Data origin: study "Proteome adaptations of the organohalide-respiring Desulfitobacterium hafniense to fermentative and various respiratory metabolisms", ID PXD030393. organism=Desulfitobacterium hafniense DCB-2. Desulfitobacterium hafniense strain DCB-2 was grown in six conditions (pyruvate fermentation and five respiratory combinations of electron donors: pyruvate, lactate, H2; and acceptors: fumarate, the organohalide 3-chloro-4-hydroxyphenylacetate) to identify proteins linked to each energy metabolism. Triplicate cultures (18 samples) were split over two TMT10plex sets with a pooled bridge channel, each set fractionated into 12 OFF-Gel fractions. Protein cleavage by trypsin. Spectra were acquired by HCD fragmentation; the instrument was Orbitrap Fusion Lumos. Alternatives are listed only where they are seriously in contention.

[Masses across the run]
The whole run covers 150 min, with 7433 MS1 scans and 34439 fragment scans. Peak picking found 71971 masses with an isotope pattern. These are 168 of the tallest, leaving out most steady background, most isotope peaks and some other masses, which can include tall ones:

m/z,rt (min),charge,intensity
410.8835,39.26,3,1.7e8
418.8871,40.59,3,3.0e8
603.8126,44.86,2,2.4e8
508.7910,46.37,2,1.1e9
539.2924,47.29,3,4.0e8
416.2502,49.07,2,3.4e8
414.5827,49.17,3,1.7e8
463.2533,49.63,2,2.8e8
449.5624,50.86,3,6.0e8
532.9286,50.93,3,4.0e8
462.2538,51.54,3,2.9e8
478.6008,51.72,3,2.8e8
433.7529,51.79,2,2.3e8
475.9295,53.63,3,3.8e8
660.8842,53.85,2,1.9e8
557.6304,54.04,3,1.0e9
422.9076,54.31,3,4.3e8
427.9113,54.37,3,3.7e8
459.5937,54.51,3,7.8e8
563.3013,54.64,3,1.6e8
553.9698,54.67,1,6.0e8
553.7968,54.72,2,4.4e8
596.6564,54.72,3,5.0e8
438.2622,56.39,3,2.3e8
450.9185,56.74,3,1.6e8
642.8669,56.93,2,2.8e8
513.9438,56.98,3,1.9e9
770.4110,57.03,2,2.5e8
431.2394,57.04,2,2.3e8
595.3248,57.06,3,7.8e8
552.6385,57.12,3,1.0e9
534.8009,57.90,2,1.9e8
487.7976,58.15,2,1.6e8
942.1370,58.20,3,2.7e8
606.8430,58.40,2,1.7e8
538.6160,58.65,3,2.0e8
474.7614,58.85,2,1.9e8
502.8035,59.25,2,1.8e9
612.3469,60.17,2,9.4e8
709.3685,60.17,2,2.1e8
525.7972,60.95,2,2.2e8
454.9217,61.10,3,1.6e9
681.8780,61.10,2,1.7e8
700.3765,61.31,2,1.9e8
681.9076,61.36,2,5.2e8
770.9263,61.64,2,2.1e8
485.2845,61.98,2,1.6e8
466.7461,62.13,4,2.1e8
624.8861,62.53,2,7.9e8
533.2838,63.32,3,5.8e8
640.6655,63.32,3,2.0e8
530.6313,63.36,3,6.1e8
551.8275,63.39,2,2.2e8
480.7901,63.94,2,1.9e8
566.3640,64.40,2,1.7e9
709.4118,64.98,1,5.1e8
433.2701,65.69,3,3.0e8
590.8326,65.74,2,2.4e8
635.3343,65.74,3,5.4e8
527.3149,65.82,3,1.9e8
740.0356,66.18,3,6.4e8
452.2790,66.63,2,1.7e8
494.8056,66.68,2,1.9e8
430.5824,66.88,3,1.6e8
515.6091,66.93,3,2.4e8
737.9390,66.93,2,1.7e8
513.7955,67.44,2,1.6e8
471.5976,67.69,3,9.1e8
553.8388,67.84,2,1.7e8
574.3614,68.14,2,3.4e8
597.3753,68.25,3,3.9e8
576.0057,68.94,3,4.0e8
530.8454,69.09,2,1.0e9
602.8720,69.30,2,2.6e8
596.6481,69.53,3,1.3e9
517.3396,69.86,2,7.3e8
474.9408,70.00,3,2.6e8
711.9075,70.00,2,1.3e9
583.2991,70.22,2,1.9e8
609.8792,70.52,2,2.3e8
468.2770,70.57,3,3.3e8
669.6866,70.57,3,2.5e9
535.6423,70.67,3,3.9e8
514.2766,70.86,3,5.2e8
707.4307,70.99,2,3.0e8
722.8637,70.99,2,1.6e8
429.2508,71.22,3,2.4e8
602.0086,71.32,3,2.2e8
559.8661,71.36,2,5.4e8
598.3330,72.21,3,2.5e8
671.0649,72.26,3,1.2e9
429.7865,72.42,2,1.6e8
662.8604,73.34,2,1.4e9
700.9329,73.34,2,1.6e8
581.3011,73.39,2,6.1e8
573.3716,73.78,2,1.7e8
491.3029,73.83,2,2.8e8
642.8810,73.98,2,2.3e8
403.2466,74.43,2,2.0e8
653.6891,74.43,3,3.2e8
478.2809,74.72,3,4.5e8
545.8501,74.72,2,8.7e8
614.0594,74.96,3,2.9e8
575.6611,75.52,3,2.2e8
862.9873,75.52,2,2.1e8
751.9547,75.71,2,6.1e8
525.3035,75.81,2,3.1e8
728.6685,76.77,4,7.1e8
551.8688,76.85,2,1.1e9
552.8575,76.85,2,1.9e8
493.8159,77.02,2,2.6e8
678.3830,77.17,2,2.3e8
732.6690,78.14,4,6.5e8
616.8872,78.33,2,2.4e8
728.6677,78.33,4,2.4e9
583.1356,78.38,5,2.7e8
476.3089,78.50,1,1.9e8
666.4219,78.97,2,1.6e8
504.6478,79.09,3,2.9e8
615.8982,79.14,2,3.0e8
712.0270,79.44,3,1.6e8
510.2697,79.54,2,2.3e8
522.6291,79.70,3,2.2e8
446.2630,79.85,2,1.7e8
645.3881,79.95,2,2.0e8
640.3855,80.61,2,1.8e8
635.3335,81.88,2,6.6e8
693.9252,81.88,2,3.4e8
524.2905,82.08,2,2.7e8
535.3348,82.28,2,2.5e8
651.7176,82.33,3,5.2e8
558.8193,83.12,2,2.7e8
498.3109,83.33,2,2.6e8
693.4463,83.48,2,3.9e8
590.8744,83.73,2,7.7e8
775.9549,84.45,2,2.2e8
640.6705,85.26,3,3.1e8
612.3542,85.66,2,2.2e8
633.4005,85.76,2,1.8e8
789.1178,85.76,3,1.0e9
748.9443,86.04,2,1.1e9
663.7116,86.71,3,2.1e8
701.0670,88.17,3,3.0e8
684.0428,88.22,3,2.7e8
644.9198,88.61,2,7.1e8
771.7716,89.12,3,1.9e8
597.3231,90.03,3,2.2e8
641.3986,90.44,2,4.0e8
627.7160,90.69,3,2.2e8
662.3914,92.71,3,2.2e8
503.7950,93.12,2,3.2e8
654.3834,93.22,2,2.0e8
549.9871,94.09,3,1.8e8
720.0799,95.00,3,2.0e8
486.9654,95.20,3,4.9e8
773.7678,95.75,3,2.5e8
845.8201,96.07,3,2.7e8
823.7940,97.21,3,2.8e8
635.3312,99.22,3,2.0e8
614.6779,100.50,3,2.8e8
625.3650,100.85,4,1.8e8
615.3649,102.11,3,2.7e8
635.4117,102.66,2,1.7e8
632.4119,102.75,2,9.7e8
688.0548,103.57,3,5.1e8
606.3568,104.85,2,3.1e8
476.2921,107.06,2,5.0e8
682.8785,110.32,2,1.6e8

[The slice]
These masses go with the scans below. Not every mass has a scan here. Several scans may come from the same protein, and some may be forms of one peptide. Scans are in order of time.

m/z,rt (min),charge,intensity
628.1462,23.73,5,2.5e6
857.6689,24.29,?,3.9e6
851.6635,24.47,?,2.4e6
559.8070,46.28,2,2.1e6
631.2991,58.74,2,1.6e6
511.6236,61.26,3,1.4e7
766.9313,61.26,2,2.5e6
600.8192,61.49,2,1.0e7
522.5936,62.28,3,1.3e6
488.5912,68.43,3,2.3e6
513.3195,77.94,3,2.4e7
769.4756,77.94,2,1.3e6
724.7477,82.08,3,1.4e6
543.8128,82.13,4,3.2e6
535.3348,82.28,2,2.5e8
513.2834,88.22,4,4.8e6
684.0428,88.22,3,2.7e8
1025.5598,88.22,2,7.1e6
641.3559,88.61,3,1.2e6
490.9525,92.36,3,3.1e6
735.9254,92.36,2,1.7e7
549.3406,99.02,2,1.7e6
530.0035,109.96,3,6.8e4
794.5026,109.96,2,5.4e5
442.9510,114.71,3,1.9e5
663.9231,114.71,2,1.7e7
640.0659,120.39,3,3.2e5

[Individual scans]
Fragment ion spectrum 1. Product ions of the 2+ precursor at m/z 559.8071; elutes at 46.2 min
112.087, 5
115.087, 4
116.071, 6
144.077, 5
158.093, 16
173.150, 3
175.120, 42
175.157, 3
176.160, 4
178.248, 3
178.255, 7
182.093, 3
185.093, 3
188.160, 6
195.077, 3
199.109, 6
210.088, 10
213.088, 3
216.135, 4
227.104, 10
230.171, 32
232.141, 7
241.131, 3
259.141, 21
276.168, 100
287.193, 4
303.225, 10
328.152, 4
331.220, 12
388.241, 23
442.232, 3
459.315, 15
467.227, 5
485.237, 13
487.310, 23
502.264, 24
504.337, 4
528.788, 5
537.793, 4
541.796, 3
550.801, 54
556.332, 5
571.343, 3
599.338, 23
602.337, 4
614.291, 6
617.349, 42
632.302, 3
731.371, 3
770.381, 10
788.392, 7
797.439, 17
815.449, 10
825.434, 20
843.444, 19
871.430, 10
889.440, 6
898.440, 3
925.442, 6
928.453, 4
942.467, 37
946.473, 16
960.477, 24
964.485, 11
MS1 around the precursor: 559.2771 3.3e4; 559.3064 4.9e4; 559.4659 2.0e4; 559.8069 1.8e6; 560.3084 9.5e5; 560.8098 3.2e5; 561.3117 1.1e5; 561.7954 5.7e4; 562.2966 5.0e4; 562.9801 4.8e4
Fragment annotation: no assignments
Top candidate: none found

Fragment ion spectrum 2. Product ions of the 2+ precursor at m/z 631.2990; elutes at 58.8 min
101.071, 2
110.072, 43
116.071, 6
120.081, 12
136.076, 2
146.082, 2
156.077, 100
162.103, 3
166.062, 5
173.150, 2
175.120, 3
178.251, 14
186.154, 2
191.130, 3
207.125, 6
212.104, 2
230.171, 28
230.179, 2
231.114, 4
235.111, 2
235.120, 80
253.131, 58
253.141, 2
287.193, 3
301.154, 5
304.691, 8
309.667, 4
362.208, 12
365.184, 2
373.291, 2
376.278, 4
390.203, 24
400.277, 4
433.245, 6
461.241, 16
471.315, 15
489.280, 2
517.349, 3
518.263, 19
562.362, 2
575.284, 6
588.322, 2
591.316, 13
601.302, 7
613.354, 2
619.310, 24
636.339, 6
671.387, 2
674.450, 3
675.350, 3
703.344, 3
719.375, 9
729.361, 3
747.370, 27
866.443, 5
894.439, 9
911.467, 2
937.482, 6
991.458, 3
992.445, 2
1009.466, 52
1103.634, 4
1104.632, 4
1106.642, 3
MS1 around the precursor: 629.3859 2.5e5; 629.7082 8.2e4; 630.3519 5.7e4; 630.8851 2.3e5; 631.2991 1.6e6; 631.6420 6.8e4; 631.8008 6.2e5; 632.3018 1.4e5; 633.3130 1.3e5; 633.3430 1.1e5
Fragment annotation:
ion	m/z
y1 +H	156.08
y2 +P	253.13
b1 +[TMT6plex]-C[Carbamidomethyl]	390.20
b2 +A	461.24
b3 +G	518.26
b4 +T	619.31
b5 +Q	747.37
b6 +F	894.44
b7 +D	1009.47
y2-H2O	235.12
b4-H2O	601.30
b5-H2O	729.36
b7-H2O	991.46
b7-NH3	992.45
a1	362.21
a2	433.25
a4	591.32
a5	719.38
a6	866.44
immonium Q	101.07
immonium H	110.07
immonium F	120.08
cleaved tag	230.17
Top candidate: [TMT6plex]-C[Carbamidomethyl]AGTQFDPH
ID confidence: secure, 99%
From: Diguanylate cyclase and metal dependent phosphohydrolase (Dhaf_4565, B8FWR8)

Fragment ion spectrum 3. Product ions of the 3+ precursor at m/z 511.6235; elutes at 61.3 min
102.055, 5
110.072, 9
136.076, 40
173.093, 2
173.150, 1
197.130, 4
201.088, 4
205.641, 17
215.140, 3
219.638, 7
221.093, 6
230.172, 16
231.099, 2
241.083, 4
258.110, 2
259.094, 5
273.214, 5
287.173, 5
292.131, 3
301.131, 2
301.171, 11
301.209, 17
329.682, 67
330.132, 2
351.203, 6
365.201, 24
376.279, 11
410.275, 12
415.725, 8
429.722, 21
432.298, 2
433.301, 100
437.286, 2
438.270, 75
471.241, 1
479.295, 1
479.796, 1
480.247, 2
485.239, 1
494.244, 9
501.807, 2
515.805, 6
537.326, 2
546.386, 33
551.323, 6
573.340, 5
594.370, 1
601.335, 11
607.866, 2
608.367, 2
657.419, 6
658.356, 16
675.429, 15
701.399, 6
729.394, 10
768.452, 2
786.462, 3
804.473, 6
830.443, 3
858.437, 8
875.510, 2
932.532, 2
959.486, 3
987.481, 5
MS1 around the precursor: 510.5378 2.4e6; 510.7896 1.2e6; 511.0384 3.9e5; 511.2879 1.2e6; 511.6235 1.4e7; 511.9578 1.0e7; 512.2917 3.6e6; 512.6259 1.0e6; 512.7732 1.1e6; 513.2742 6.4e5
Fragment annotation:
ion	m/z
y1 +K[TMT6plex]	376.28
y2 +G	433.30
y3 +I	546.39
y4 +E	675.43
y5 +E	804.47
y6 +A	875.51
y7 +G	932.53
b1 +[TMT6plex]-A	301.21
b2 +H	438.27
b2²⁺	219.64
b3 +Y	601.34
b3²⁺	301.17
b4 +G	658.36
b4²⁺	329.68
b5 +A	729.39
b5²⁺	365.20
b6 +E	858.44
b6²⁺	429.72
b7 +E	987.48
b7²⁺	494.24
y4-H2O	657.42
y5-H2O	786.46
b7-H2O²⁺	485.24
a1	273.21
a2	410.28
a3	573.34
a5	701.40
a6	830.44
a7	959.49
int(AE-CO)	173.09
int(AE)	201.09
int(YG)	221.09
int(EE-CO)	231.10
int(EE-H2O)	241.08
int(GAE)	258.11
int(EE)	259.09
int(YGA)	292.13
int(HY)	301.13
int(AEE)	330.13
immonium E	102.06
immonium H	110.07
immonium Y	136.08
cleaved tag	230.17
Top candidate: [TMT6plex]-AHYGAEEIGK[TMT6plex]
ID confidence: secure, 99%
From: Probable glycine dehydrogenase (decarboxylating) subunit 1 (gcvPA, B8FT31)

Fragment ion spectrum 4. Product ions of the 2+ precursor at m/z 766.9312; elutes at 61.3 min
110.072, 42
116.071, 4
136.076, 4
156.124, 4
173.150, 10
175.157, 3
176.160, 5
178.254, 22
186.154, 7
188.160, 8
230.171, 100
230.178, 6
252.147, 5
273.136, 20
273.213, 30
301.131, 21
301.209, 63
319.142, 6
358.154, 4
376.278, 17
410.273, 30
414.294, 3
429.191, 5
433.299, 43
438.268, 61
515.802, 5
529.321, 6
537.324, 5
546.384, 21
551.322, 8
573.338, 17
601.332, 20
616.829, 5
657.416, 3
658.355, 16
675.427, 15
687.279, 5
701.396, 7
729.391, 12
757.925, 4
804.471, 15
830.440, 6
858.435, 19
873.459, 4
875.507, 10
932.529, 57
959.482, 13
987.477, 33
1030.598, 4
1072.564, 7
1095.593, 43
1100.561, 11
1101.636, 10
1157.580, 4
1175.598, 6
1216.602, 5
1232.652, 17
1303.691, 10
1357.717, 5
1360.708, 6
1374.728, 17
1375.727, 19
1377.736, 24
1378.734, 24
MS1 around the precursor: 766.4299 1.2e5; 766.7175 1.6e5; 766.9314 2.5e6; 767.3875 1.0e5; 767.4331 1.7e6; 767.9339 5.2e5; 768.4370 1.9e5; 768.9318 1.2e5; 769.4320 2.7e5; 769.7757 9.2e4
Same neutral mass as scan 3, at another charge and at about the same time. The peaks in common include scan 3's b7, y1, y2, y3, y4, y5, y6 and y7.
Fragment annotation:
ion	m/z
y1 +K[TMT6plex]	376.28
y2 +G	433.30
y3 +I	546.38
y4 +E	675.43
y5 +E	804.47
y6 +A	875.51
y7 +G	932.53
y8 +Y	1095.59
y9 +H	1232.65
y9²⁺	616.83
b1 +[TMT6plex]-A	301.21
b2 +H	438.27
b3 +Y	601.33
b4 +G	658.36
b5 +A	729.39
b6 +E	858.44
b7 +E	987.48
b8 +I	1100.56
b9 +G	1157.58
y4-H2O	657.42
a1	273.21
a2	410.27
a3	573.34
a5	701.40
a6	830.44
a7	959.48
a8	1072.56
precursor-H2O²⁺	757.93
int(HY-CO)	273.14
int(HY)	301.13
int(HYG)	358.15
int(HYGA)	429.19
immonium H	110.07
immonium Y	136.08
cleaved tag	230.17
Top candidate: [TMT6plex]-AHYGAEEIGK[TMT6plex]
ID confidence: secure, 99%
From: Probable glycine dehydrogenase (decarboxylating) subunit 1 (gcvPA, B8FT31)

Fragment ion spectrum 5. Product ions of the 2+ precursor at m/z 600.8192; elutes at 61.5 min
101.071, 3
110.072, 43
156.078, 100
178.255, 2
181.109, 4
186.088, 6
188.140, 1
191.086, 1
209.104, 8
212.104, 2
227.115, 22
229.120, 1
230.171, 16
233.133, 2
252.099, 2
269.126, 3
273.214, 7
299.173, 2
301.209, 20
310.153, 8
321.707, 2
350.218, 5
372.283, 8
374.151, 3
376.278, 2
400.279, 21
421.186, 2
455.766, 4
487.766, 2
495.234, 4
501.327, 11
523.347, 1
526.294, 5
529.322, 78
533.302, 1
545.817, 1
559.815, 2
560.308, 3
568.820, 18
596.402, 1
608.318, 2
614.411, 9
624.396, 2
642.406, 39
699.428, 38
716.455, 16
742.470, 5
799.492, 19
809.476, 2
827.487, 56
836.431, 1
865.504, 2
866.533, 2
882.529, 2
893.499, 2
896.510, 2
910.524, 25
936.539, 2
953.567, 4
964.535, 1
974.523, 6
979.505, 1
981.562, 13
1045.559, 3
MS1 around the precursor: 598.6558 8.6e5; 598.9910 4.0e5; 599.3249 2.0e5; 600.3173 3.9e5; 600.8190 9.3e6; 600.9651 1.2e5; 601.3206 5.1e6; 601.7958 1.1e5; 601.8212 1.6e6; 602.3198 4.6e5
Fragment annotation:
ion	m/z
y1 +H	156.08
y2 +A	227.12
y3 +M[Oxidation]	374.15
b1 +[TMT6plex]-A	301.21
b2 +V	400.28
b3 +E	529.32
b4 +I	642.41
b5 +G	699.43
b6 +Q	827.49
b7 +M[Oxidation]	974.52
b8 +A	1045.56
y2-H2O	209.10
y3-CH4SO	310.15
y5-CH4SO	495.23
y6-CH4SO	608.32
y8-CH4SO	836.43
b4-H2O	624.40
b6-H2O	809.48
b7-CH4SO	910.52
b8-CH4SO	981.56
a1	273.21
a2	372.28
a3	501.33
a4	614.41
a6	799.49
precursor-CH4SO²⁺	568.82
int(GQ)	186.09
int(VE)	229.12
int(IGQ)	299.17
immonium Q	101.07
immonium H	110.07
cleaved tag	230.17
Top candidate: [TMT6plex]-AVEIGQM[Oxidation]AH
ID confidence: secure, 99%
From: Probable glycine dehydrogenase (decarboxylating) subunit 1 (gcvPA, B8FT31)

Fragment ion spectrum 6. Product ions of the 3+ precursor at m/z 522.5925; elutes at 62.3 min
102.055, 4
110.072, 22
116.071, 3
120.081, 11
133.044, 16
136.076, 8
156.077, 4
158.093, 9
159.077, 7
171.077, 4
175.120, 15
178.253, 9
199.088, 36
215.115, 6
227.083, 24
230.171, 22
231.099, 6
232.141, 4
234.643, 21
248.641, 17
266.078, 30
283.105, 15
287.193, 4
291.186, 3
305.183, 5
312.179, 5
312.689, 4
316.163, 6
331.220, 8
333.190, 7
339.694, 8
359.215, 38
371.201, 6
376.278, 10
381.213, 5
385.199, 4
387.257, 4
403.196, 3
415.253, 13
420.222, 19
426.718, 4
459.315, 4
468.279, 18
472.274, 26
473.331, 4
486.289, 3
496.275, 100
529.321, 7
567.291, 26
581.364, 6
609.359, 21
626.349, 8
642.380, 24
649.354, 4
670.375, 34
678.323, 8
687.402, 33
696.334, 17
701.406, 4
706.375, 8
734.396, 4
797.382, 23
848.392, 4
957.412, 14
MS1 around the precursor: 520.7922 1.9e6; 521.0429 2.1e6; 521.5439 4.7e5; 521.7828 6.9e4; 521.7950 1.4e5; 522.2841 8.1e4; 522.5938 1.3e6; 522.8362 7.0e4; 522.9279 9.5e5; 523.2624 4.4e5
Fragment annotation:
ion	m/z
y1 +R	175.12
y2 +G	232.14
y3 +T	333.19
y4 +S	420.22
y5 +F	567.29
y6 +E	696.33
y7 +T	797.38
y8 +C[Carbamidomethyl]	957.41
b1 +[TMT6plex]-E	359.22
b2 +H	496.28
b2²⁺	248.64
b3 +L	609.36
b3²⁺	305.18
b4²⁺ +C[Carbamidomethyl]	385.20
y1-NH3	158.09
y2-NH3	215.12
y3-NH3	316.16
y4-NH3	403.20
y6-H2O	678.32
b5-H2O²⁺	426.72
a1	331.22
a2	468.28
a3	581.36
int(TG)	159.08
int(TE)	231.10
immonium E	102.06
immonium H	110.07
immonium F	120.08
immonium C(cam)	133.04
cleaved tag	230.17
Top candidate: [TMT6plex]-EHLC[Carbamidomethyl]TEFSTGR
ID confidence: secure, 99%
From: GP21 protein (Dhaf_4387, B8FVJ0)

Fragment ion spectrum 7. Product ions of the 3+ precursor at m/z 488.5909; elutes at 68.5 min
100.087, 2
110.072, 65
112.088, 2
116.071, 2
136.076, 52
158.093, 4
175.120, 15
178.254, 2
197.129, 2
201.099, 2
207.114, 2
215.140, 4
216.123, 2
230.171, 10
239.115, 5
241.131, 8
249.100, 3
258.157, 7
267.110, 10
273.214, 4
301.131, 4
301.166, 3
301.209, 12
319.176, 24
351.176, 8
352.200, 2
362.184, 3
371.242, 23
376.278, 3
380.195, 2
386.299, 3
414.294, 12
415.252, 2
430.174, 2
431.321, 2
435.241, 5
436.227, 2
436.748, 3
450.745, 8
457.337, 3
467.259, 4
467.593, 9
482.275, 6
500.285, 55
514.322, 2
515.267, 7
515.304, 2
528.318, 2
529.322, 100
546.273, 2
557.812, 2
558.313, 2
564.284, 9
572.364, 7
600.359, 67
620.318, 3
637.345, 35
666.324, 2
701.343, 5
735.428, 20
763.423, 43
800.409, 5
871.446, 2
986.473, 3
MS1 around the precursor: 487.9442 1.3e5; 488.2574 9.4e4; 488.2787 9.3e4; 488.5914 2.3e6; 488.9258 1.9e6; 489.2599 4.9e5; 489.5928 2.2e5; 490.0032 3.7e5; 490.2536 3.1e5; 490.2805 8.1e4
Fragment annotation:
ion	m/z
y1 +R	175.12
y3 +IM[Oxidation]	435.24
y4 +E	564.28
y5 +H	701.34
y5²⁺	351.18
b1 +[TMT6plex]-A	301.21
b2 +L	414.29
b3 +D	529.32
b4 +A	600.36
b5 +Y	763.42
b6²⁺ +H	450.75
b7²⁺ +E	515.27
y1-NH3	158.09
y2-CH4SO	258.16
y3-CH4SO	371.24
y4-CH4SO	500.29
y4-H2O	546.27
y5-CH4SO	637.35
y5-CH4SO²⁺	319.18
y6-CH4SO	800.41
y7-CH4SO	871.45
y8-CH4SO	986.47
a1	273.21
a2	386.30
a4	572.36
a5	735.43
precursor-CH4SO³⁺	467.26
int(HE-CO)	239.12
int(HE-H2O)	249.10
int(HE)	267.11
int(YH)	301.13
int(HEI-H2O)	362.18
int(HEI)	380.20
int(YHE)	430.17
immonium H	110.07
immonium R-NH3	112.09
immonium Y	136.08
cleaved tag	230.17
Top candidate: [TMT6plex]-ALDAYHEIM[Oxidation]R
ID confidence: secure, 99%
From: Flagellar hook-basal body complex protein FliE (fliE, B8FTR7)

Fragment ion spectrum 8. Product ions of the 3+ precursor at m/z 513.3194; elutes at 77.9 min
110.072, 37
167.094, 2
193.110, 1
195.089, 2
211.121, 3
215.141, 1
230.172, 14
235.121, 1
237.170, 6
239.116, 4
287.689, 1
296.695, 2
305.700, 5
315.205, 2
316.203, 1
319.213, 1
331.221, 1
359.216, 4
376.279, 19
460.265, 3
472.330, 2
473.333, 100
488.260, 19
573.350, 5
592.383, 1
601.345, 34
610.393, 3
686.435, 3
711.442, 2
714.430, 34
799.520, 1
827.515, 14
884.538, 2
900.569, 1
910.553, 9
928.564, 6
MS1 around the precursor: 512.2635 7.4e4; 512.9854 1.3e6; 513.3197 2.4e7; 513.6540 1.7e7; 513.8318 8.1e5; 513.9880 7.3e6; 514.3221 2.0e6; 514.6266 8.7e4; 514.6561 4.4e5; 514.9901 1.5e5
Fragment annotation:
ion	m/z
y1 +K[TMT6plex]	376.28
y2 +P	473.33
y2²⁺	237.17
y3 +H	610.39
y3²⁺	305.70
y4 +T	711.44
b1 +[TMT6plex]-E	359.22
b2 +E	488.26
b3 +L	601.35
b4 +L	714.43
b5 +L	827.52
b6 +T	928.56
y3-H2O	592.38
b6-H2O	910.55
a1	331.22
a2	460.27
a3	573.35
a4	686.44
a5	799.52
a6	900.57
int(TH-CO)	211.12
int(LT)	215.14
int(HP)	235.12
int(TH)	239.12
immonium H	110.07
cleaved tag	230.17
Top candidate: [TMT6plex]-EELLLTHPK[TMT6plex]
ID confidence: secure, 99%
From: Arsenate reductase and related (Dhaf_2937, B8FYN7)

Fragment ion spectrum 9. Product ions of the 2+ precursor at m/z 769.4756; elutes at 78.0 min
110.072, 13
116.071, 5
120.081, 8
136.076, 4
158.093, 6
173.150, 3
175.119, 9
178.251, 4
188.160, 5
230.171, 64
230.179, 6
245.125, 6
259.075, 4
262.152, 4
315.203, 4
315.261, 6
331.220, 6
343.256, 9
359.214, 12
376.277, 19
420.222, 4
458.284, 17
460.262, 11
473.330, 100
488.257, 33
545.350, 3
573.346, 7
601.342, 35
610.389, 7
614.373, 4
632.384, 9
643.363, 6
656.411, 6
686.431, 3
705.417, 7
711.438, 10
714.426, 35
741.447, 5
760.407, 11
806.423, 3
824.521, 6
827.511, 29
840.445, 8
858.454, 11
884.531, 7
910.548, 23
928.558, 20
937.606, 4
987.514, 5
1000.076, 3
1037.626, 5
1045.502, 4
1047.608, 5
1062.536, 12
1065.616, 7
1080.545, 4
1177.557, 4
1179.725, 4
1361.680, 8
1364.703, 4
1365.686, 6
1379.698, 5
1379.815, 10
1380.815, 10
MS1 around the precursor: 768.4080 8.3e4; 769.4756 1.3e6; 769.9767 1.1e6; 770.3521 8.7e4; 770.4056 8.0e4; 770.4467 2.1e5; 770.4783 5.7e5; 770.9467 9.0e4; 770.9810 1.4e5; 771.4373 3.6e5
The same neutral mass as scan 8, in a different charge state and at about the same time. Shared peaks include scan 8's b3, b4, b5, b6, y1, y2, y3 and y4.
Fragment annotation:
ion	m/z
y1 +K[TMT6plex]	376.28
y2 +P	473.33
y3 +H	610.39
y4 +T	711.44
y5 +L	824.52
y6 +L	937.61
y8 +EL	1179.73
b1 +[TMT6plex]-E	359.21
b2 +E	488.26
b3 +L	601.34
b4 +L	714.43
b5 +L	827.51
b6 +T	928.56
b7 +H	1065.62
b6-H2O	910.55
b7-H2O	1047.61
a1	331.22
a2	460.26
a3	573.35
a4	686.43
a7	1037.63
immonium H	110.07
cleaved tag	230.17
Top candidate: [TMT6plex]-EELLLTHPK[TMT6plex]
ID confidence: secure, 99%
From: Arsenate reductase and related (Dhaf_2937, B8FYN7)

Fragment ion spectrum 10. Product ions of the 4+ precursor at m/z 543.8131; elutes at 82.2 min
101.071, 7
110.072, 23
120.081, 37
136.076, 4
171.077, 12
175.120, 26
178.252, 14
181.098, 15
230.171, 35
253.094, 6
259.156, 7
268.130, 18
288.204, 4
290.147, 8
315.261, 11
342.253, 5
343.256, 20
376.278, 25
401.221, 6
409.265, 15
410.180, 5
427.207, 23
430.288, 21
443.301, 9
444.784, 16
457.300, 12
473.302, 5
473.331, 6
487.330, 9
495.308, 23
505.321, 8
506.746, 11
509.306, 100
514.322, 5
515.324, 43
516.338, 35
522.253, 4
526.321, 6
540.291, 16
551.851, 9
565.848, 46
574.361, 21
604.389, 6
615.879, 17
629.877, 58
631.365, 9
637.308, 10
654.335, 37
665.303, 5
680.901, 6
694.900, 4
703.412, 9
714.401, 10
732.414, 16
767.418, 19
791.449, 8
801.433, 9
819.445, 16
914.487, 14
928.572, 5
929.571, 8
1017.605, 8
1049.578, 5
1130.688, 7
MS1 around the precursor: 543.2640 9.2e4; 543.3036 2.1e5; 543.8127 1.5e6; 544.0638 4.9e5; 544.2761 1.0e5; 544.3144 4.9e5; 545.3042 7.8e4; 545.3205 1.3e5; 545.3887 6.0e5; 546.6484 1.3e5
Fragment annotation:
ion	m/z
y1 +R	175.12
y2 +D	290.15
y3 +H	427.21
y4 +L	540.29
y5 +N	654.34
y6 +L	767.42
y7 +F	914.49
b3²⁺ +[TMT6plex]-K[TMT6plex]TE	409.27
b4²⁺ +A	444.78
b5 +E	1017.61
b5²⁺	509.31
b6 +L	1130.69
b6²⁺	565.85
b7²⁺ +Q	629.88
b8²⁺ +F	703.41
y3-NH3	410.18
y5-NH3	637.31
b8-NH3²⁺	694.90
int(HD)	253.09
immonium Q	101.07
immonium H	110.07
immonium F	120.08
cleaved tag	230.17
Top candidate: [TMT6plex]-K[TMT6plex]TEAELQFLNLHDR
ID confidence: secure, 99%
From: Diguanylate cyclase and metal dependent phosphohydrolase (Dhaf_4565, B8FWR8)

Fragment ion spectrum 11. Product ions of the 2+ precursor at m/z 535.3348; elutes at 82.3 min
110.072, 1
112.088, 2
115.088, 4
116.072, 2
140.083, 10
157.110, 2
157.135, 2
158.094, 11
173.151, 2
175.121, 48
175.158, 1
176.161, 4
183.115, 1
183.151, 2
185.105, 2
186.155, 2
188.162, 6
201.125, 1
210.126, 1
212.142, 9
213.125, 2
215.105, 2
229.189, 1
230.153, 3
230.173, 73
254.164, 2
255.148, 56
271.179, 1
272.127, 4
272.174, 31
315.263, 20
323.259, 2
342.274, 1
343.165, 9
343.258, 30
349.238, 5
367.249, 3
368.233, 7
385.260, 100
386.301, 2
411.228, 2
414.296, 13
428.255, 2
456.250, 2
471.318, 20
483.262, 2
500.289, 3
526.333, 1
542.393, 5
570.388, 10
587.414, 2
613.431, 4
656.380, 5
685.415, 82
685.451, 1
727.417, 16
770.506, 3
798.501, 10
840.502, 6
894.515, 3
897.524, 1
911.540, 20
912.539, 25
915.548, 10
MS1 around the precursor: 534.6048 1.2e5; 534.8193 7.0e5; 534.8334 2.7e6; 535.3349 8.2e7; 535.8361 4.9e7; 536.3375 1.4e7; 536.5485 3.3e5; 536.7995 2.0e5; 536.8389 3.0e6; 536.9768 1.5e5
Fragment annotation:
ion	m/z
y1 +R	175.12
y2 +P	272.17
y3 +L	385.26
y4 +D	500.29
y6 +GV	656.38
y7 +A	727.42
b1 +[TMT6plex]-I	343.26
b2 +A	414.30
b3 +G	471.32
b4 +V	570.39
b5 +D	685.42
b6 +L	798.50
y1-H2O	157.11
y1-NH3	158.09
y2-H2O	254.16
y2-NH3	255.15
y3-H2O	367.25
y3-NH3	368.23
y4-NH3	483.26
a1	315.26
a2	386.30
a4	542.39
a6	770.51
precursor-H2O²⁺	526.33
int(VD)	215.11
int(GVD)	272.13
int(AGVD)	343.17
immonium R-NH3	112.09
cleaved tag	230.17
Top candidate: [TMT6plex]-IAGVDLPR
ID confidence: secure, 99%
From: Small ribosomal subunit protein uS13 (rpsM, B8G1Z1)

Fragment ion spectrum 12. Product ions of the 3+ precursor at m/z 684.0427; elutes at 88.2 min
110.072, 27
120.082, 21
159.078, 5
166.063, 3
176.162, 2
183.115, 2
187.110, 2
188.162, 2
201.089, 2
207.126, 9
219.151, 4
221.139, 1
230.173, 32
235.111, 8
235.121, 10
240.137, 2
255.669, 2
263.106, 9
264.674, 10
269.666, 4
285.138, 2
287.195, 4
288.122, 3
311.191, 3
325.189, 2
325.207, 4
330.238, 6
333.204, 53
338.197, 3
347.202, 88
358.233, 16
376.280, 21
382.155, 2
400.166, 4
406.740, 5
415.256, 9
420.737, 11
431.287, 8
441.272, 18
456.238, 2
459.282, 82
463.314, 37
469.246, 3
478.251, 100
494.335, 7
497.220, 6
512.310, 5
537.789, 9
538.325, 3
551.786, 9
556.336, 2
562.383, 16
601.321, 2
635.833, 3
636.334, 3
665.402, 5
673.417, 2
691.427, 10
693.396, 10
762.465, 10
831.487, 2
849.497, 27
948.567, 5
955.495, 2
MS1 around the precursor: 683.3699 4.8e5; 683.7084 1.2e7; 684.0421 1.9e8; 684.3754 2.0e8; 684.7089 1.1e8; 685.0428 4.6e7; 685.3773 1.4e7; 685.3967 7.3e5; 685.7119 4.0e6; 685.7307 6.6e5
Fragment annotation:
ion	m/z
y1 +K[TMT6plex]	376.28
y2 +S	463.31
y3 +V	562.38
y4 +E	691.43
y5 +A	762.47
y6 +S	849.50
y7 +V	948.57
b1 +[TMT6plex]-G	287.20
b2 +A	358.23
b3 +T	459.28
b4 +P	556.34
b5 +H	693.40
b5²⁺	347.20
b6²⁺ +F	420.74
b7 +D	955.50
b7²⁺	478.25
b8²⁺ +F	551.79
b9²⁺ +V	601.32
y4-H2O	673.42
y6-H2O	831.49
b3-H2O	441.27
b4-H2O	538.33
b5-H2O²⁺	338.20
b7-H2O²⁺	469.25
b10-H2O²⁺	635.83
a2	330.24
a3	431.29
a5	665.40
int(SA)	159.08
int(VS)	187.11
int(AE)	201.09
int(PH-CO)	207.13
int(FD-CO)	235.11
int(PH)	235.12
int(FD)	263.11
int(HF)	285.14
int(SAE)	288.12
int(HFD)	400.17
int(PHFD)	497.22
immonium H	110.07
immonium F	120.08
cleaved tag	230.17
b10-H2O²⁺ isotope	636.33
Top candidate: [TMT6plex]-GATPHFDFVSAEVSK[TMT6plex]
ID confidence: secure, 99%
From: 6,7-dimethyl-8-ribityllumazine synthase (ribH, B8FXB6)

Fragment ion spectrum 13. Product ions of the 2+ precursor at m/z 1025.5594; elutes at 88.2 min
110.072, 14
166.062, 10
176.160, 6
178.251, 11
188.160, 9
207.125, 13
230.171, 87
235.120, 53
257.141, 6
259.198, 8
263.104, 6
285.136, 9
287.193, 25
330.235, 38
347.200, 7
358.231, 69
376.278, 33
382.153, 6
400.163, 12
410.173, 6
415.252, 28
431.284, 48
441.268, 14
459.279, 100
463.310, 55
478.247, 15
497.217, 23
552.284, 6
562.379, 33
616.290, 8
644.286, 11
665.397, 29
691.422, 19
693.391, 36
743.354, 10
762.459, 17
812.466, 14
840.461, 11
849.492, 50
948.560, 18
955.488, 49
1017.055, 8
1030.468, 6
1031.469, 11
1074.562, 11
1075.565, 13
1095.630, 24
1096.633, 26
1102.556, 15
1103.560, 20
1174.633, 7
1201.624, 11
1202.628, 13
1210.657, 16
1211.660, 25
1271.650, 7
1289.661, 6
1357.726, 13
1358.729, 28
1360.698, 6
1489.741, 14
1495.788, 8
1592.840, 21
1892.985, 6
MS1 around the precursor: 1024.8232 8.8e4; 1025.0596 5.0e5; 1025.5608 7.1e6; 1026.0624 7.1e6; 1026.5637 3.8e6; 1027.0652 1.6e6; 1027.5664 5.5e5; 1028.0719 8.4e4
Same neutral mass as scan 12, at another charge and at about the same time. Recurring here: scan 12's b7²⁺, y1, y2, y3, y4, y5, y6 and y7.
Fragment annotation:
ion	m/z
y1 +K[TMT6plex]	376.28
y2 +S	463.31
y3 +V	562.38
y4 +E	691.42
y5 +A	762.46
y6 +S	849.49
y7 +V	948.56
y8 +F	1095.63
y9 +D	1210.66
y10 +F	1357.73
b1 +[TMT6plex]-G	287.19
b2 +A	358.23
b3 +T	459.28
b5 +PH	693.39
b6 +F	840.46
b7 +D	955.49
b7²⁺	478.25
b8 +F	1102.56
b9 +V	1201.62
b3-H2O	441.27
a1	259.20
a2	330.24
a3	431.28
a5	665.40
a6	812.47
a8	1074.56
precursor-NH3²⁺	1017.06
int(PH-CO)	207.13
int(PH)	235.12
int(HF-CO)	257.14
int(FD)	263.10
int(HF)	285.14
int(HFD)	400.16
int(FDF)	410.17
int(PHFD)	497.22
int(PHFDF)	644.29
int(PHFDFV)	743.35
immonium H	110.07
cleaved tag	230.17
a8 isotope	1075.57
y8 isotope	1096.63
b8 isotope	1103.56
b9 isotope	1202.63
Top candidate: [TMT6plex]-GATPHFDFVSAEVSK[TMT6plex]
ID confidence: secure, 99%
From: 6,7-dimethyl-8-ribityllumazine synthase (ribH, B8FXB6)

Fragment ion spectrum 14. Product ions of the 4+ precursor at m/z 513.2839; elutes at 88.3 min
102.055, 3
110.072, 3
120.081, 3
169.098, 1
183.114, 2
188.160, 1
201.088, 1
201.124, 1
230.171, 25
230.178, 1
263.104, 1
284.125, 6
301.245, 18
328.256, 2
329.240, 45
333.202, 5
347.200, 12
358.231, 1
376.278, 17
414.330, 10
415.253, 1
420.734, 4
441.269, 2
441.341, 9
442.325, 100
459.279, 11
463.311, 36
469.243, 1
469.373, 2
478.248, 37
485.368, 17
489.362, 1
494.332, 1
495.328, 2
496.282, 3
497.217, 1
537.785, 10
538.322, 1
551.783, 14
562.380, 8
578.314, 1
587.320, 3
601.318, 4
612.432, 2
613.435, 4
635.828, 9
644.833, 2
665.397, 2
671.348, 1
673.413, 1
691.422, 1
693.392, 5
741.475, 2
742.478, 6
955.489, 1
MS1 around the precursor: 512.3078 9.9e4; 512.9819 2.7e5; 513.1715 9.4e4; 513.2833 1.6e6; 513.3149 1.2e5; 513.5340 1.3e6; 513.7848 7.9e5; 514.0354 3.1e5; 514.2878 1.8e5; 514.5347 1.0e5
The same neutral mass as scan 12, at another charge and at about the same time. The peaks in common include scan 12's b7, b7²⁺, b8²⁺, b9²⁺, y1, y2, y3 and y4.
Fragment annotation:
ion	m/z
y1 +K[TMT6plex]	376.28
y2 +S	463.31
y3 +V	562.38
y4 +E	691.42
b2 +[TMT6plex]-GA	358.23
b3 +T	459.28
b5 +PH	693.39
b5²⁺	347.20
b6²⁺ +F	420.73
b7 +D	955.49
b7²⁺	478.25
b8²⁺ +F	551.78
b9²⁺ +V	601.32
b10²⁺ +S	644.83
y4-H2O	673.41
b3-H2O	441.27
b4-H2O	538.32
b7-H2O²⁺	469.24
b10-H2O²⁺	635.83
b11-H2O²⁺	671.35
a5	665.40
int(PHFD)	497.22
immonium E	102.06
immonium H	110.07
immonium F	120.08
cleaved tag	230.17
Top candidate: [TMT6plex]-GATPHFDFVSAEVSK[TMT6plex]
ID confidence: secure, 99%
From: 6,7-dimethyl-8-ribityllumazine synthase (ribH, B8FXB6)

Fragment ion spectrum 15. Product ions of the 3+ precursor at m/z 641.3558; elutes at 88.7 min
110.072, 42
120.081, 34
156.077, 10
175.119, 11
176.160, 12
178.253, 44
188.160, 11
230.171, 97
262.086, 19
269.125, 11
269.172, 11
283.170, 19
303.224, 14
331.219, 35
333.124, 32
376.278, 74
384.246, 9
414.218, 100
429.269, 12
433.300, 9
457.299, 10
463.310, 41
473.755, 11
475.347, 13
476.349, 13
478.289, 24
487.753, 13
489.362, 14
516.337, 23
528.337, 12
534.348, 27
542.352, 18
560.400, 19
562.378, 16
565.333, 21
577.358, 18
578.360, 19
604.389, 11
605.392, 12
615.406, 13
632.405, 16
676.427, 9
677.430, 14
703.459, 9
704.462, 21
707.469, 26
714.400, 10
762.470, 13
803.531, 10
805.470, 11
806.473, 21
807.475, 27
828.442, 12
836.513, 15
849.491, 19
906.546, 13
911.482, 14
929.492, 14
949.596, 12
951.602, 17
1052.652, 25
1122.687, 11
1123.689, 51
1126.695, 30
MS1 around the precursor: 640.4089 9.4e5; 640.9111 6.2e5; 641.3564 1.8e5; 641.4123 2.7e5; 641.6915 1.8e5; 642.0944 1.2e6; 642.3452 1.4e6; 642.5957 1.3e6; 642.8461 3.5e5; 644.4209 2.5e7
Against scan 13, the neutral mass is about 128.06 Da lighter. The peaks in common include scan 13's y1, y2, y3 and y6. Moved by the same mass, divided by the ion's charge: scan 13's b3 to 331.22 (b1 here), b5 to 565.33 (b3 here), b7²⁺ to 414.22 (b5²⁺ here).
Fragment annotation:
ion	m/z
y1 +K[TMT6plex]	376.28
y2 +S	463.31
y3 +V	562.38
y6 +SAE	849.49
b1 +[TMT6plex]-T	331.22
b3 +PH	565.33
b3²⁺	283.17
b5²⁺ +FD	414.22
b6²⁺ +F	487.75
a1	303.22
immonium H	110.07
immonium F	120.08
cleaved tag	230.17
Top candidate: [TMT6plex]-TPHFDFVSAEVSK[TMT6plex]
ID confidence: secure, 99%
From: 6,7-dimethyl-8-ribityllumazine synthase (ribH, B8FXB6)

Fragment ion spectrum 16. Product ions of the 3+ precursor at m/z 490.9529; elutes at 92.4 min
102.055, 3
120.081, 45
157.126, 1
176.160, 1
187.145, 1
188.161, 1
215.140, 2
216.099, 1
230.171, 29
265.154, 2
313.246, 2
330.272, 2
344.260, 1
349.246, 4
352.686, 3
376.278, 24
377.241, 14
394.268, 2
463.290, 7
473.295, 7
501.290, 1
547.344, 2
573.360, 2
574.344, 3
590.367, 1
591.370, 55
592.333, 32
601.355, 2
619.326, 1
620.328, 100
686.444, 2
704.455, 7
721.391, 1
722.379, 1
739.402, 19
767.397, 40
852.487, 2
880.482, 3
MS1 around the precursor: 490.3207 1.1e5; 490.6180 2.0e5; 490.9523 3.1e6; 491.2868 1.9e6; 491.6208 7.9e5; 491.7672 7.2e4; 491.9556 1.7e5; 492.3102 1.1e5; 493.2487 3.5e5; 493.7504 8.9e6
Fragment annotation:
ion	m/z
y1 +K[TMT6plex]	376.28
y3 +TN	591.37
y4 +I	704.46
b1 +[TMT6plex]-F	377.24
b3 +NE	620.33
b4 +F	767.40
b5 +I	880.48
y2-NH3	473.30
y3-H2O	573.36
y3-NH3	574.34
y4-H2O	686.44
a1	349.25
a2	463.29
a3	592.33
a4	739.40
a5	852.49
int(IT-CO)	187.15
int(IT)	215.14
int(TN)	216.10
immonium E	102.06
immonium F	120.08
cleaved tag	230.17
Top candidate: [TMT6plex]-FNEFITNK[TMT6plex]
ID confidence: secure, 99%
From: 6,7-dimethyl-8-ribityllumazine synthase (ribH, B8FXB6)

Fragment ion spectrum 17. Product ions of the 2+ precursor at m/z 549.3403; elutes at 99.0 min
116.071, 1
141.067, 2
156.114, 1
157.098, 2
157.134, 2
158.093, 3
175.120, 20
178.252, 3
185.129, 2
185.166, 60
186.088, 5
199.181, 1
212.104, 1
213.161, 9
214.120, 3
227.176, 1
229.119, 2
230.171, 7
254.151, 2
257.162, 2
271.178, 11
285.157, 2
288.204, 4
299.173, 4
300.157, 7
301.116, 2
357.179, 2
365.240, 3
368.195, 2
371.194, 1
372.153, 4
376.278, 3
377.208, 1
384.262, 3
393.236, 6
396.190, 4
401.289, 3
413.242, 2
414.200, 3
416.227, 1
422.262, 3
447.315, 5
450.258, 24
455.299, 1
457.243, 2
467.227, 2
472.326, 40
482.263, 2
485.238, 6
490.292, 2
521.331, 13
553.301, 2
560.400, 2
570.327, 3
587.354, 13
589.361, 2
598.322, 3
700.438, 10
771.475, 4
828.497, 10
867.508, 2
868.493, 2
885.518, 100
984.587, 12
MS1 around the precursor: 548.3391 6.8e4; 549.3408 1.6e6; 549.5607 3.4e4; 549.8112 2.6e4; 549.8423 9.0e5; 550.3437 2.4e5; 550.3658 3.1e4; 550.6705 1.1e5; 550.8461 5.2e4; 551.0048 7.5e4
Fragment annotation:
ion	m/z
y1 +R	175.12
y2 +L	288.20
y3 +L	401.29
y4 +A	472.33
y5 +D	587.35
y6 +L	700.44
y7 +A	771.48
y8 +G	828.50
y9 +G	885.52
y10 +V	984.59
b2 +LV	213.16
y1-NH3	158.09
y2-NH3	271.18
y3-NH3	384.26
y4-NH3	455.30
y5-NH3	570.33
y9-H2O	867.51
y9-NH3	868.49
a2	185.17
int(VG)	157.10
int(AL-CO)	157.13
int(AL)	185.13
int(GGA)	186.09
int(LL-CO)	199.18
int(VGG)	214.12
int(LL)	227.18
int(LD)	229.12
int(VGGA)	285.16
int(GGAL)	299.17
int(ALD)	300.16
int(GALD)	357.18
int(ALDA)	371.19
int(LDAL)	413.24
Top candidate: LVGGALDALLR
ID confidence: secure, 99%
From: 6,7-dimethyl-8-ribityllumazine synthase (ribH, B8FXB6)

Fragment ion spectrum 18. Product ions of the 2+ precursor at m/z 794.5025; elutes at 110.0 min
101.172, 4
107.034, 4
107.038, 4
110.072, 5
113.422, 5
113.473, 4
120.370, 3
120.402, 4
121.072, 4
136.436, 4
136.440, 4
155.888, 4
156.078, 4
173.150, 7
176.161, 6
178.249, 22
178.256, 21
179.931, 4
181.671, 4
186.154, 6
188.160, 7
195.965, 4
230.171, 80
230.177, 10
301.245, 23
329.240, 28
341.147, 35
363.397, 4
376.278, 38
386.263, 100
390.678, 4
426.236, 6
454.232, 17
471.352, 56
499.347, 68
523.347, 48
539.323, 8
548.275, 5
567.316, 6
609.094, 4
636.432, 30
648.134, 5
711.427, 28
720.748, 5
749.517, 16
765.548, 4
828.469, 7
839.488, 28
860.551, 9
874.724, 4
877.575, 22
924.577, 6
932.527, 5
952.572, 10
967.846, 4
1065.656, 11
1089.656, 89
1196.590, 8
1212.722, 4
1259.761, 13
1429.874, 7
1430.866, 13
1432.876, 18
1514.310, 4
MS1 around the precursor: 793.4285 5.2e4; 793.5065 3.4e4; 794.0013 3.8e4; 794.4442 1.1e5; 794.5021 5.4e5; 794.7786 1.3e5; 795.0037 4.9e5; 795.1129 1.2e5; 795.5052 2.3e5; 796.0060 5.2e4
Fragment annotation:
ion	m/z
y1 +K[TMT6plex]	376.28
y2 +F	523.35
y3 +L	636.43
y4 +I	749.52
y5 +Q	877.58
y7 +PD	1089.66
y9 +GI	1259.76
b1 +[TMT6plex]-V	329.24
b2 +G	386.26
b3 +I	499.35
b5 +PD	711.43
b6 +Q	839.49
b7 +I	952.57
b8 +L	1065.66
b9 +F	1212.72
y5-NH3	860.55
a1	301.25
a3	471.35
a7	924.58
int(PDQ)	341.15
int(IPDQ)	454.23
int(PDQIL)	567.32
cleaved tag	230.17
Top candidate: [TMT6plex]-VGIPDQILFK[TMT6plex]
ID confidence: secure, 99%
From: Diguanylate cyclase and metal dependent phosphohydrolase (Dhaf_4565, B8FWR8)

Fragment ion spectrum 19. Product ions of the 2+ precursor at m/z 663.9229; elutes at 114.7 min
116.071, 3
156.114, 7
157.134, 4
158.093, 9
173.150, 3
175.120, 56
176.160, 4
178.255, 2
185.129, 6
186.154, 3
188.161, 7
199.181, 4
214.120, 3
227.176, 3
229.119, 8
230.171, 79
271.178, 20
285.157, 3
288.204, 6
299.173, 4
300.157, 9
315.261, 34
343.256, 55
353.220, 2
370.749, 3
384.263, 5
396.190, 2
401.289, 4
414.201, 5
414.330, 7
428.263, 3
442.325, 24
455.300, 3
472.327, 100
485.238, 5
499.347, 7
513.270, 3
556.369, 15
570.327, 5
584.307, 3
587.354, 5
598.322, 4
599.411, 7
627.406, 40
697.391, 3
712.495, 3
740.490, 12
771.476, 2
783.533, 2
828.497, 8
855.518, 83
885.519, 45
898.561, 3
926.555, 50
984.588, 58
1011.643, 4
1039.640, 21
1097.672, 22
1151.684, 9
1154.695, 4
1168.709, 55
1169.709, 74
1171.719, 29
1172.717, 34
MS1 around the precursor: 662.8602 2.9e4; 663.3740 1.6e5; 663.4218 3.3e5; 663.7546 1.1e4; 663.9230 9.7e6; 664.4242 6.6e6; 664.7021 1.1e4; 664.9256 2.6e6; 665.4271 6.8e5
Against scan 17, the neutral mass is about 229.17 Da heavier. The peaks in common include that scan's y2, y3, y4, y5, y7, y8, y9 and y10. Shifted by that mass: that scan's b2 to 442.33.
Fragment annotation:
ion	m/z
y1 +R	175.12
y2 +L	288.20
y3 +L	401.29
y4 +A	472.33
y5 +D	587.35
y7 +AL	771.48
y8 +G	828.50
y9 +G	885.52
y10 +V	984.59
b1 +[TMT6plex]-L	343.26
b2 +V	442.33
b3 +G	499.35
b4 +G	556.37
b5 +A	627.41
b6 +L	740.49
b7 +D	855.52
b8 +A	926.56
b9 +L	1039.64
y1-NH3	158.09
y2-NH3	271.18
y3-NH3	384.26
y4-NH3	455.30
y5-NH3	570.33
a1	315.26
a2	414.33
a5	599.41
a6	712.50
a8	898.56
a9	1011.64
int(AL-CO)	157.13
int(AL)	185.13
int(LL-CO)	199.18
int(VGG)	214.12
int(LL)	227.18
int(LD)	229.12
int(VGGA)	285.16
int(GGAL)	299.17
int(ALD)	300.16
cleaved tag	230.17
Top candidate: [TMT6plex]-LVGGALDALLR
ID confidence: secure, 99%
From: 6,7-dimethyl-8-ribityllumazine synthase (ribH, B8FXB6)

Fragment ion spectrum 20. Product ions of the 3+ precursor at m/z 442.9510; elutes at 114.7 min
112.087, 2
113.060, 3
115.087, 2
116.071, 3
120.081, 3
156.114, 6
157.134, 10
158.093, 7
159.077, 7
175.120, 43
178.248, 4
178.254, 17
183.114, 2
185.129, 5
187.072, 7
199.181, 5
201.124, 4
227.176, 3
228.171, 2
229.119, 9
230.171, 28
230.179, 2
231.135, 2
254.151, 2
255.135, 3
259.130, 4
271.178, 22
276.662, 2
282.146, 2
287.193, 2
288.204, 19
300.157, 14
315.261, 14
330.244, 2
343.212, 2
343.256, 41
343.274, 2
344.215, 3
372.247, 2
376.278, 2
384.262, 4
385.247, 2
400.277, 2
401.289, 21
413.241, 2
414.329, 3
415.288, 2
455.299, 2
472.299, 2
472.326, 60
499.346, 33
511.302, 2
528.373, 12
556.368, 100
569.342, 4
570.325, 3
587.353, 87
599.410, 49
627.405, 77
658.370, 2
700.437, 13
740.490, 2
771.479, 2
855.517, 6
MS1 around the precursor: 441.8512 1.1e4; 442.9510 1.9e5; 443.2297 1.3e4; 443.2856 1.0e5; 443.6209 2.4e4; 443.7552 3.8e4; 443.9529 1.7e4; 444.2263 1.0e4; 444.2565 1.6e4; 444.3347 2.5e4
The same neutral mass as scan 19, at another charge and at about the same time. Shared peaks include that scan's b6, b7, y1, y2, y3, y4, y5 and y7.
Fragment annotation:
ion	m/z
y1 +R	175.12
y2 +L	288.20
y3 +L	401.29
y4 +A	472.33
y5 +D	587.35
y6 +L	700.44
y7 +A	771.48
b1 +[TMT6plex]-L	343.26
b3 +VG	499.35
b4 +G	556.37
b5 +A	627.41
b6 +L	740.49
b7 +D	855.52
y1-NH3	158.09
y2-NH3	271.18
y3-NH3	384.26
y4-NH3	455.30
y5-H2O	569.34
y5-NH3	570.33
a1	315.26
a2	414.33
a4	528.37
a5	599.41
int(AL-CO)	157.13
int(DA-CO)	159.08
int(AL)	185.13
int(DA)	187.07
int(LL-CO)	199.18
int(LD-CO)	201.12
int(LL)	227.18
int(LD)	229.12
int(ALD)	300.16
int(LDAL)	413.24
immonium R-NH3	112.09
cleaved tag	230.17
Top candidate: [TMT6plex]-LVGGALDALLR
ID confidence: secure, 99%
From: 6,7-dimethyl-8-ribityllumazine synthase (ribH, B8FXB6)

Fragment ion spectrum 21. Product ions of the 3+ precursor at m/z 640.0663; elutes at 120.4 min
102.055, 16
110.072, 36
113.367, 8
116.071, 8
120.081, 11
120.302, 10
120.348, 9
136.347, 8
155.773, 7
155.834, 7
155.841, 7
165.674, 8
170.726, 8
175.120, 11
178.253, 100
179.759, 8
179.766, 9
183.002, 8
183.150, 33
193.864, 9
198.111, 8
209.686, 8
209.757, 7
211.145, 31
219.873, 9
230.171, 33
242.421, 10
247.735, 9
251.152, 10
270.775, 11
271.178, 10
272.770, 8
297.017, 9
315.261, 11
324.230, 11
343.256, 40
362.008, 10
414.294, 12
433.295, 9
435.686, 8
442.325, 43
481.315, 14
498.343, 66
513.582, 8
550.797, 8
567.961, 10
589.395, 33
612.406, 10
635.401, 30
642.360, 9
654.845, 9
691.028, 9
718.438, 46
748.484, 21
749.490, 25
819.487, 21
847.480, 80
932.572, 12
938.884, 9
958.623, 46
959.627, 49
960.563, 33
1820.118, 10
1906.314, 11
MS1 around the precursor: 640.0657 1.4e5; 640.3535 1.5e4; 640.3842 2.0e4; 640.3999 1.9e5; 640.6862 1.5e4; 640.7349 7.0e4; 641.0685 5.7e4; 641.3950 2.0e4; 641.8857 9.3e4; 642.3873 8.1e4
Fragment annotation:
ion	m/z
y1 +R	175.12
y4 +PII	498.34
y5 +H	635.40
y6 +L	748.48
y8 +PI	958.62
b1 +[TMT6plex]-I	343.26
b2 +V	442.33
b3 +F	589.40
b4 +E	718.44
b5 +E	847.48
b6 +L	960.56
y2-NH3	271.18
y4-NH3	481.32
a1	315.26
a5	819.49
a6	932.57
int(LP-CO)	183.15
int(LP)	211.15
int(LH)	251.15
int(LPI)	324.23
immonium E	102.06
immonium H	110.07
immonium F	120.08
cleaved tag	230.17
y8 isotope	959.63
Top candidate: [TMT6plex]-IVFEELPILHPIIR
ID confidence: secure, 99%
From: TIGR02677 family protein (Dhaf_2033, B8FRF5)

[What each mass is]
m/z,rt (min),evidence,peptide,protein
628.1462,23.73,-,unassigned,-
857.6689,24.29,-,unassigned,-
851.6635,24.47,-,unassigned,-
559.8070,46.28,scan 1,unassigned,-
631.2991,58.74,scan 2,[TMT6plex]-C[Carbamidomethyl]AGTQFDPH,Diguanylate cyclase and metal dependent phosphohydrolase (B8FWR8)
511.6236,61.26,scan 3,[TMT6plex]-AHYGAEEIGK[TMT6plex],gcvPA
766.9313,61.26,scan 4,[TMT6plex]-AHYGAEEIGK[TMT6plex],gcvPA
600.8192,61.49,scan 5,[TMT6plex]-AVEIGQM[Oxidation]AH,gcvPA
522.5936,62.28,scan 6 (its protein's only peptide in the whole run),[TMT6plex]-EHLC[Carbamidomethyl]TEFSTGR,GP21 protein (B8FVJ0) (rests on one peptide)
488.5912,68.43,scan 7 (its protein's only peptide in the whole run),[TMT6plex]-ALDAYHEIM[Oxidation]R,fliE (rests on one peptide)
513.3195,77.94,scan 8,[TMT6plex]-EELLLTHPK[TMT6plex],Arsenate reductase and related (B8FYN7)
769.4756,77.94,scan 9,[TMT6plex]-EELLLTHPK[TMT6plex],Arsenate reductase and related (B8FYN7)
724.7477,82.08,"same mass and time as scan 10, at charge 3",[TMT6plex]-K[TMT6plex]TEAELQFLNLHDR,Diguanylate cyclase and metal dependent phosphohydrolase (B8FWR8)
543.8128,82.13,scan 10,[TMT6plex]-K[TMT6plex]TEAELQFLNLHDR,Diguanylate cyclase and metal dependent phosphohydrolase (B8FWR8)
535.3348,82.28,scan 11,[TMT6plex]-IAGVDLPR,rpsM
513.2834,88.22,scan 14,[TMT6plex]-GATPHFDFVSAEVSK[TMT6plex],ribH
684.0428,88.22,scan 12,[TMT6plex]-GATPHFDFVSAEVSK[TMT6plex],ribH
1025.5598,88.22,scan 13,[TMT6plex]-GATPHFDFVSAEVSK[TMT6plex],ribH
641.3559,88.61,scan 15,[TMT6plex]-TPHFDFVSAEVSK[TMT6plex],ribH
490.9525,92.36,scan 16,[TMT6plex]-FNEFITNK[TMT6plex],ribH
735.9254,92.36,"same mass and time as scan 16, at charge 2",[TMT6plex]-FNEFITNK[TMT6plex],ribH
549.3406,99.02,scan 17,LVGGALDALLR,ribH
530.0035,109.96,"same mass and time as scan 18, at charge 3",[TMT6plex]-VGIPDQILFK[TMT6plex],Diguanylate cyclase and metal dependent phosphohydrolase (B8FWR8)
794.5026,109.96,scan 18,[TMT6plex]-VGIPDQILFK[TMT6plex],Diguanylate cyclase and metal dependent phosphohydrolase (B8FWR8)
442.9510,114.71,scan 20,[TMT6plex]-LVGGALDALLR,ribH
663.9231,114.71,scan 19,[TMT6plex]-LVGGALDALLR,ribH
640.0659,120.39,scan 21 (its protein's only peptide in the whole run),[TMT6plex]-IVFEELPILHPIIR,TIGR02677 family protein (B8FRF5) (rests on one peptide)

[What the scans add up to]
- Scans 2, 10 and 18: 3 peptides of Diguanylate cyclase and metal dependent phosphohydrolase (Dhaf_4565, B8FWR8). These scans cover residues 492-505, 712-721 and 816-824 of its 833 residues.
- Scans 3, 4 and 5: 2 peptides of Probable glycine dehydrogenase (decarboxylating) subunit 1 (gcvPA, B8FT31). These scans cover residues 221-229 and 360-369 of its 446 residues.
- Scans 12, 13, 14, 15, 16, 17, 19 and 20: 4 peptides of 6,7-dimethyl-8-ribityllumazine synthase (ribH, B8FXB6). These scans cover residues 22-40 and 84-98 of its 154 residues.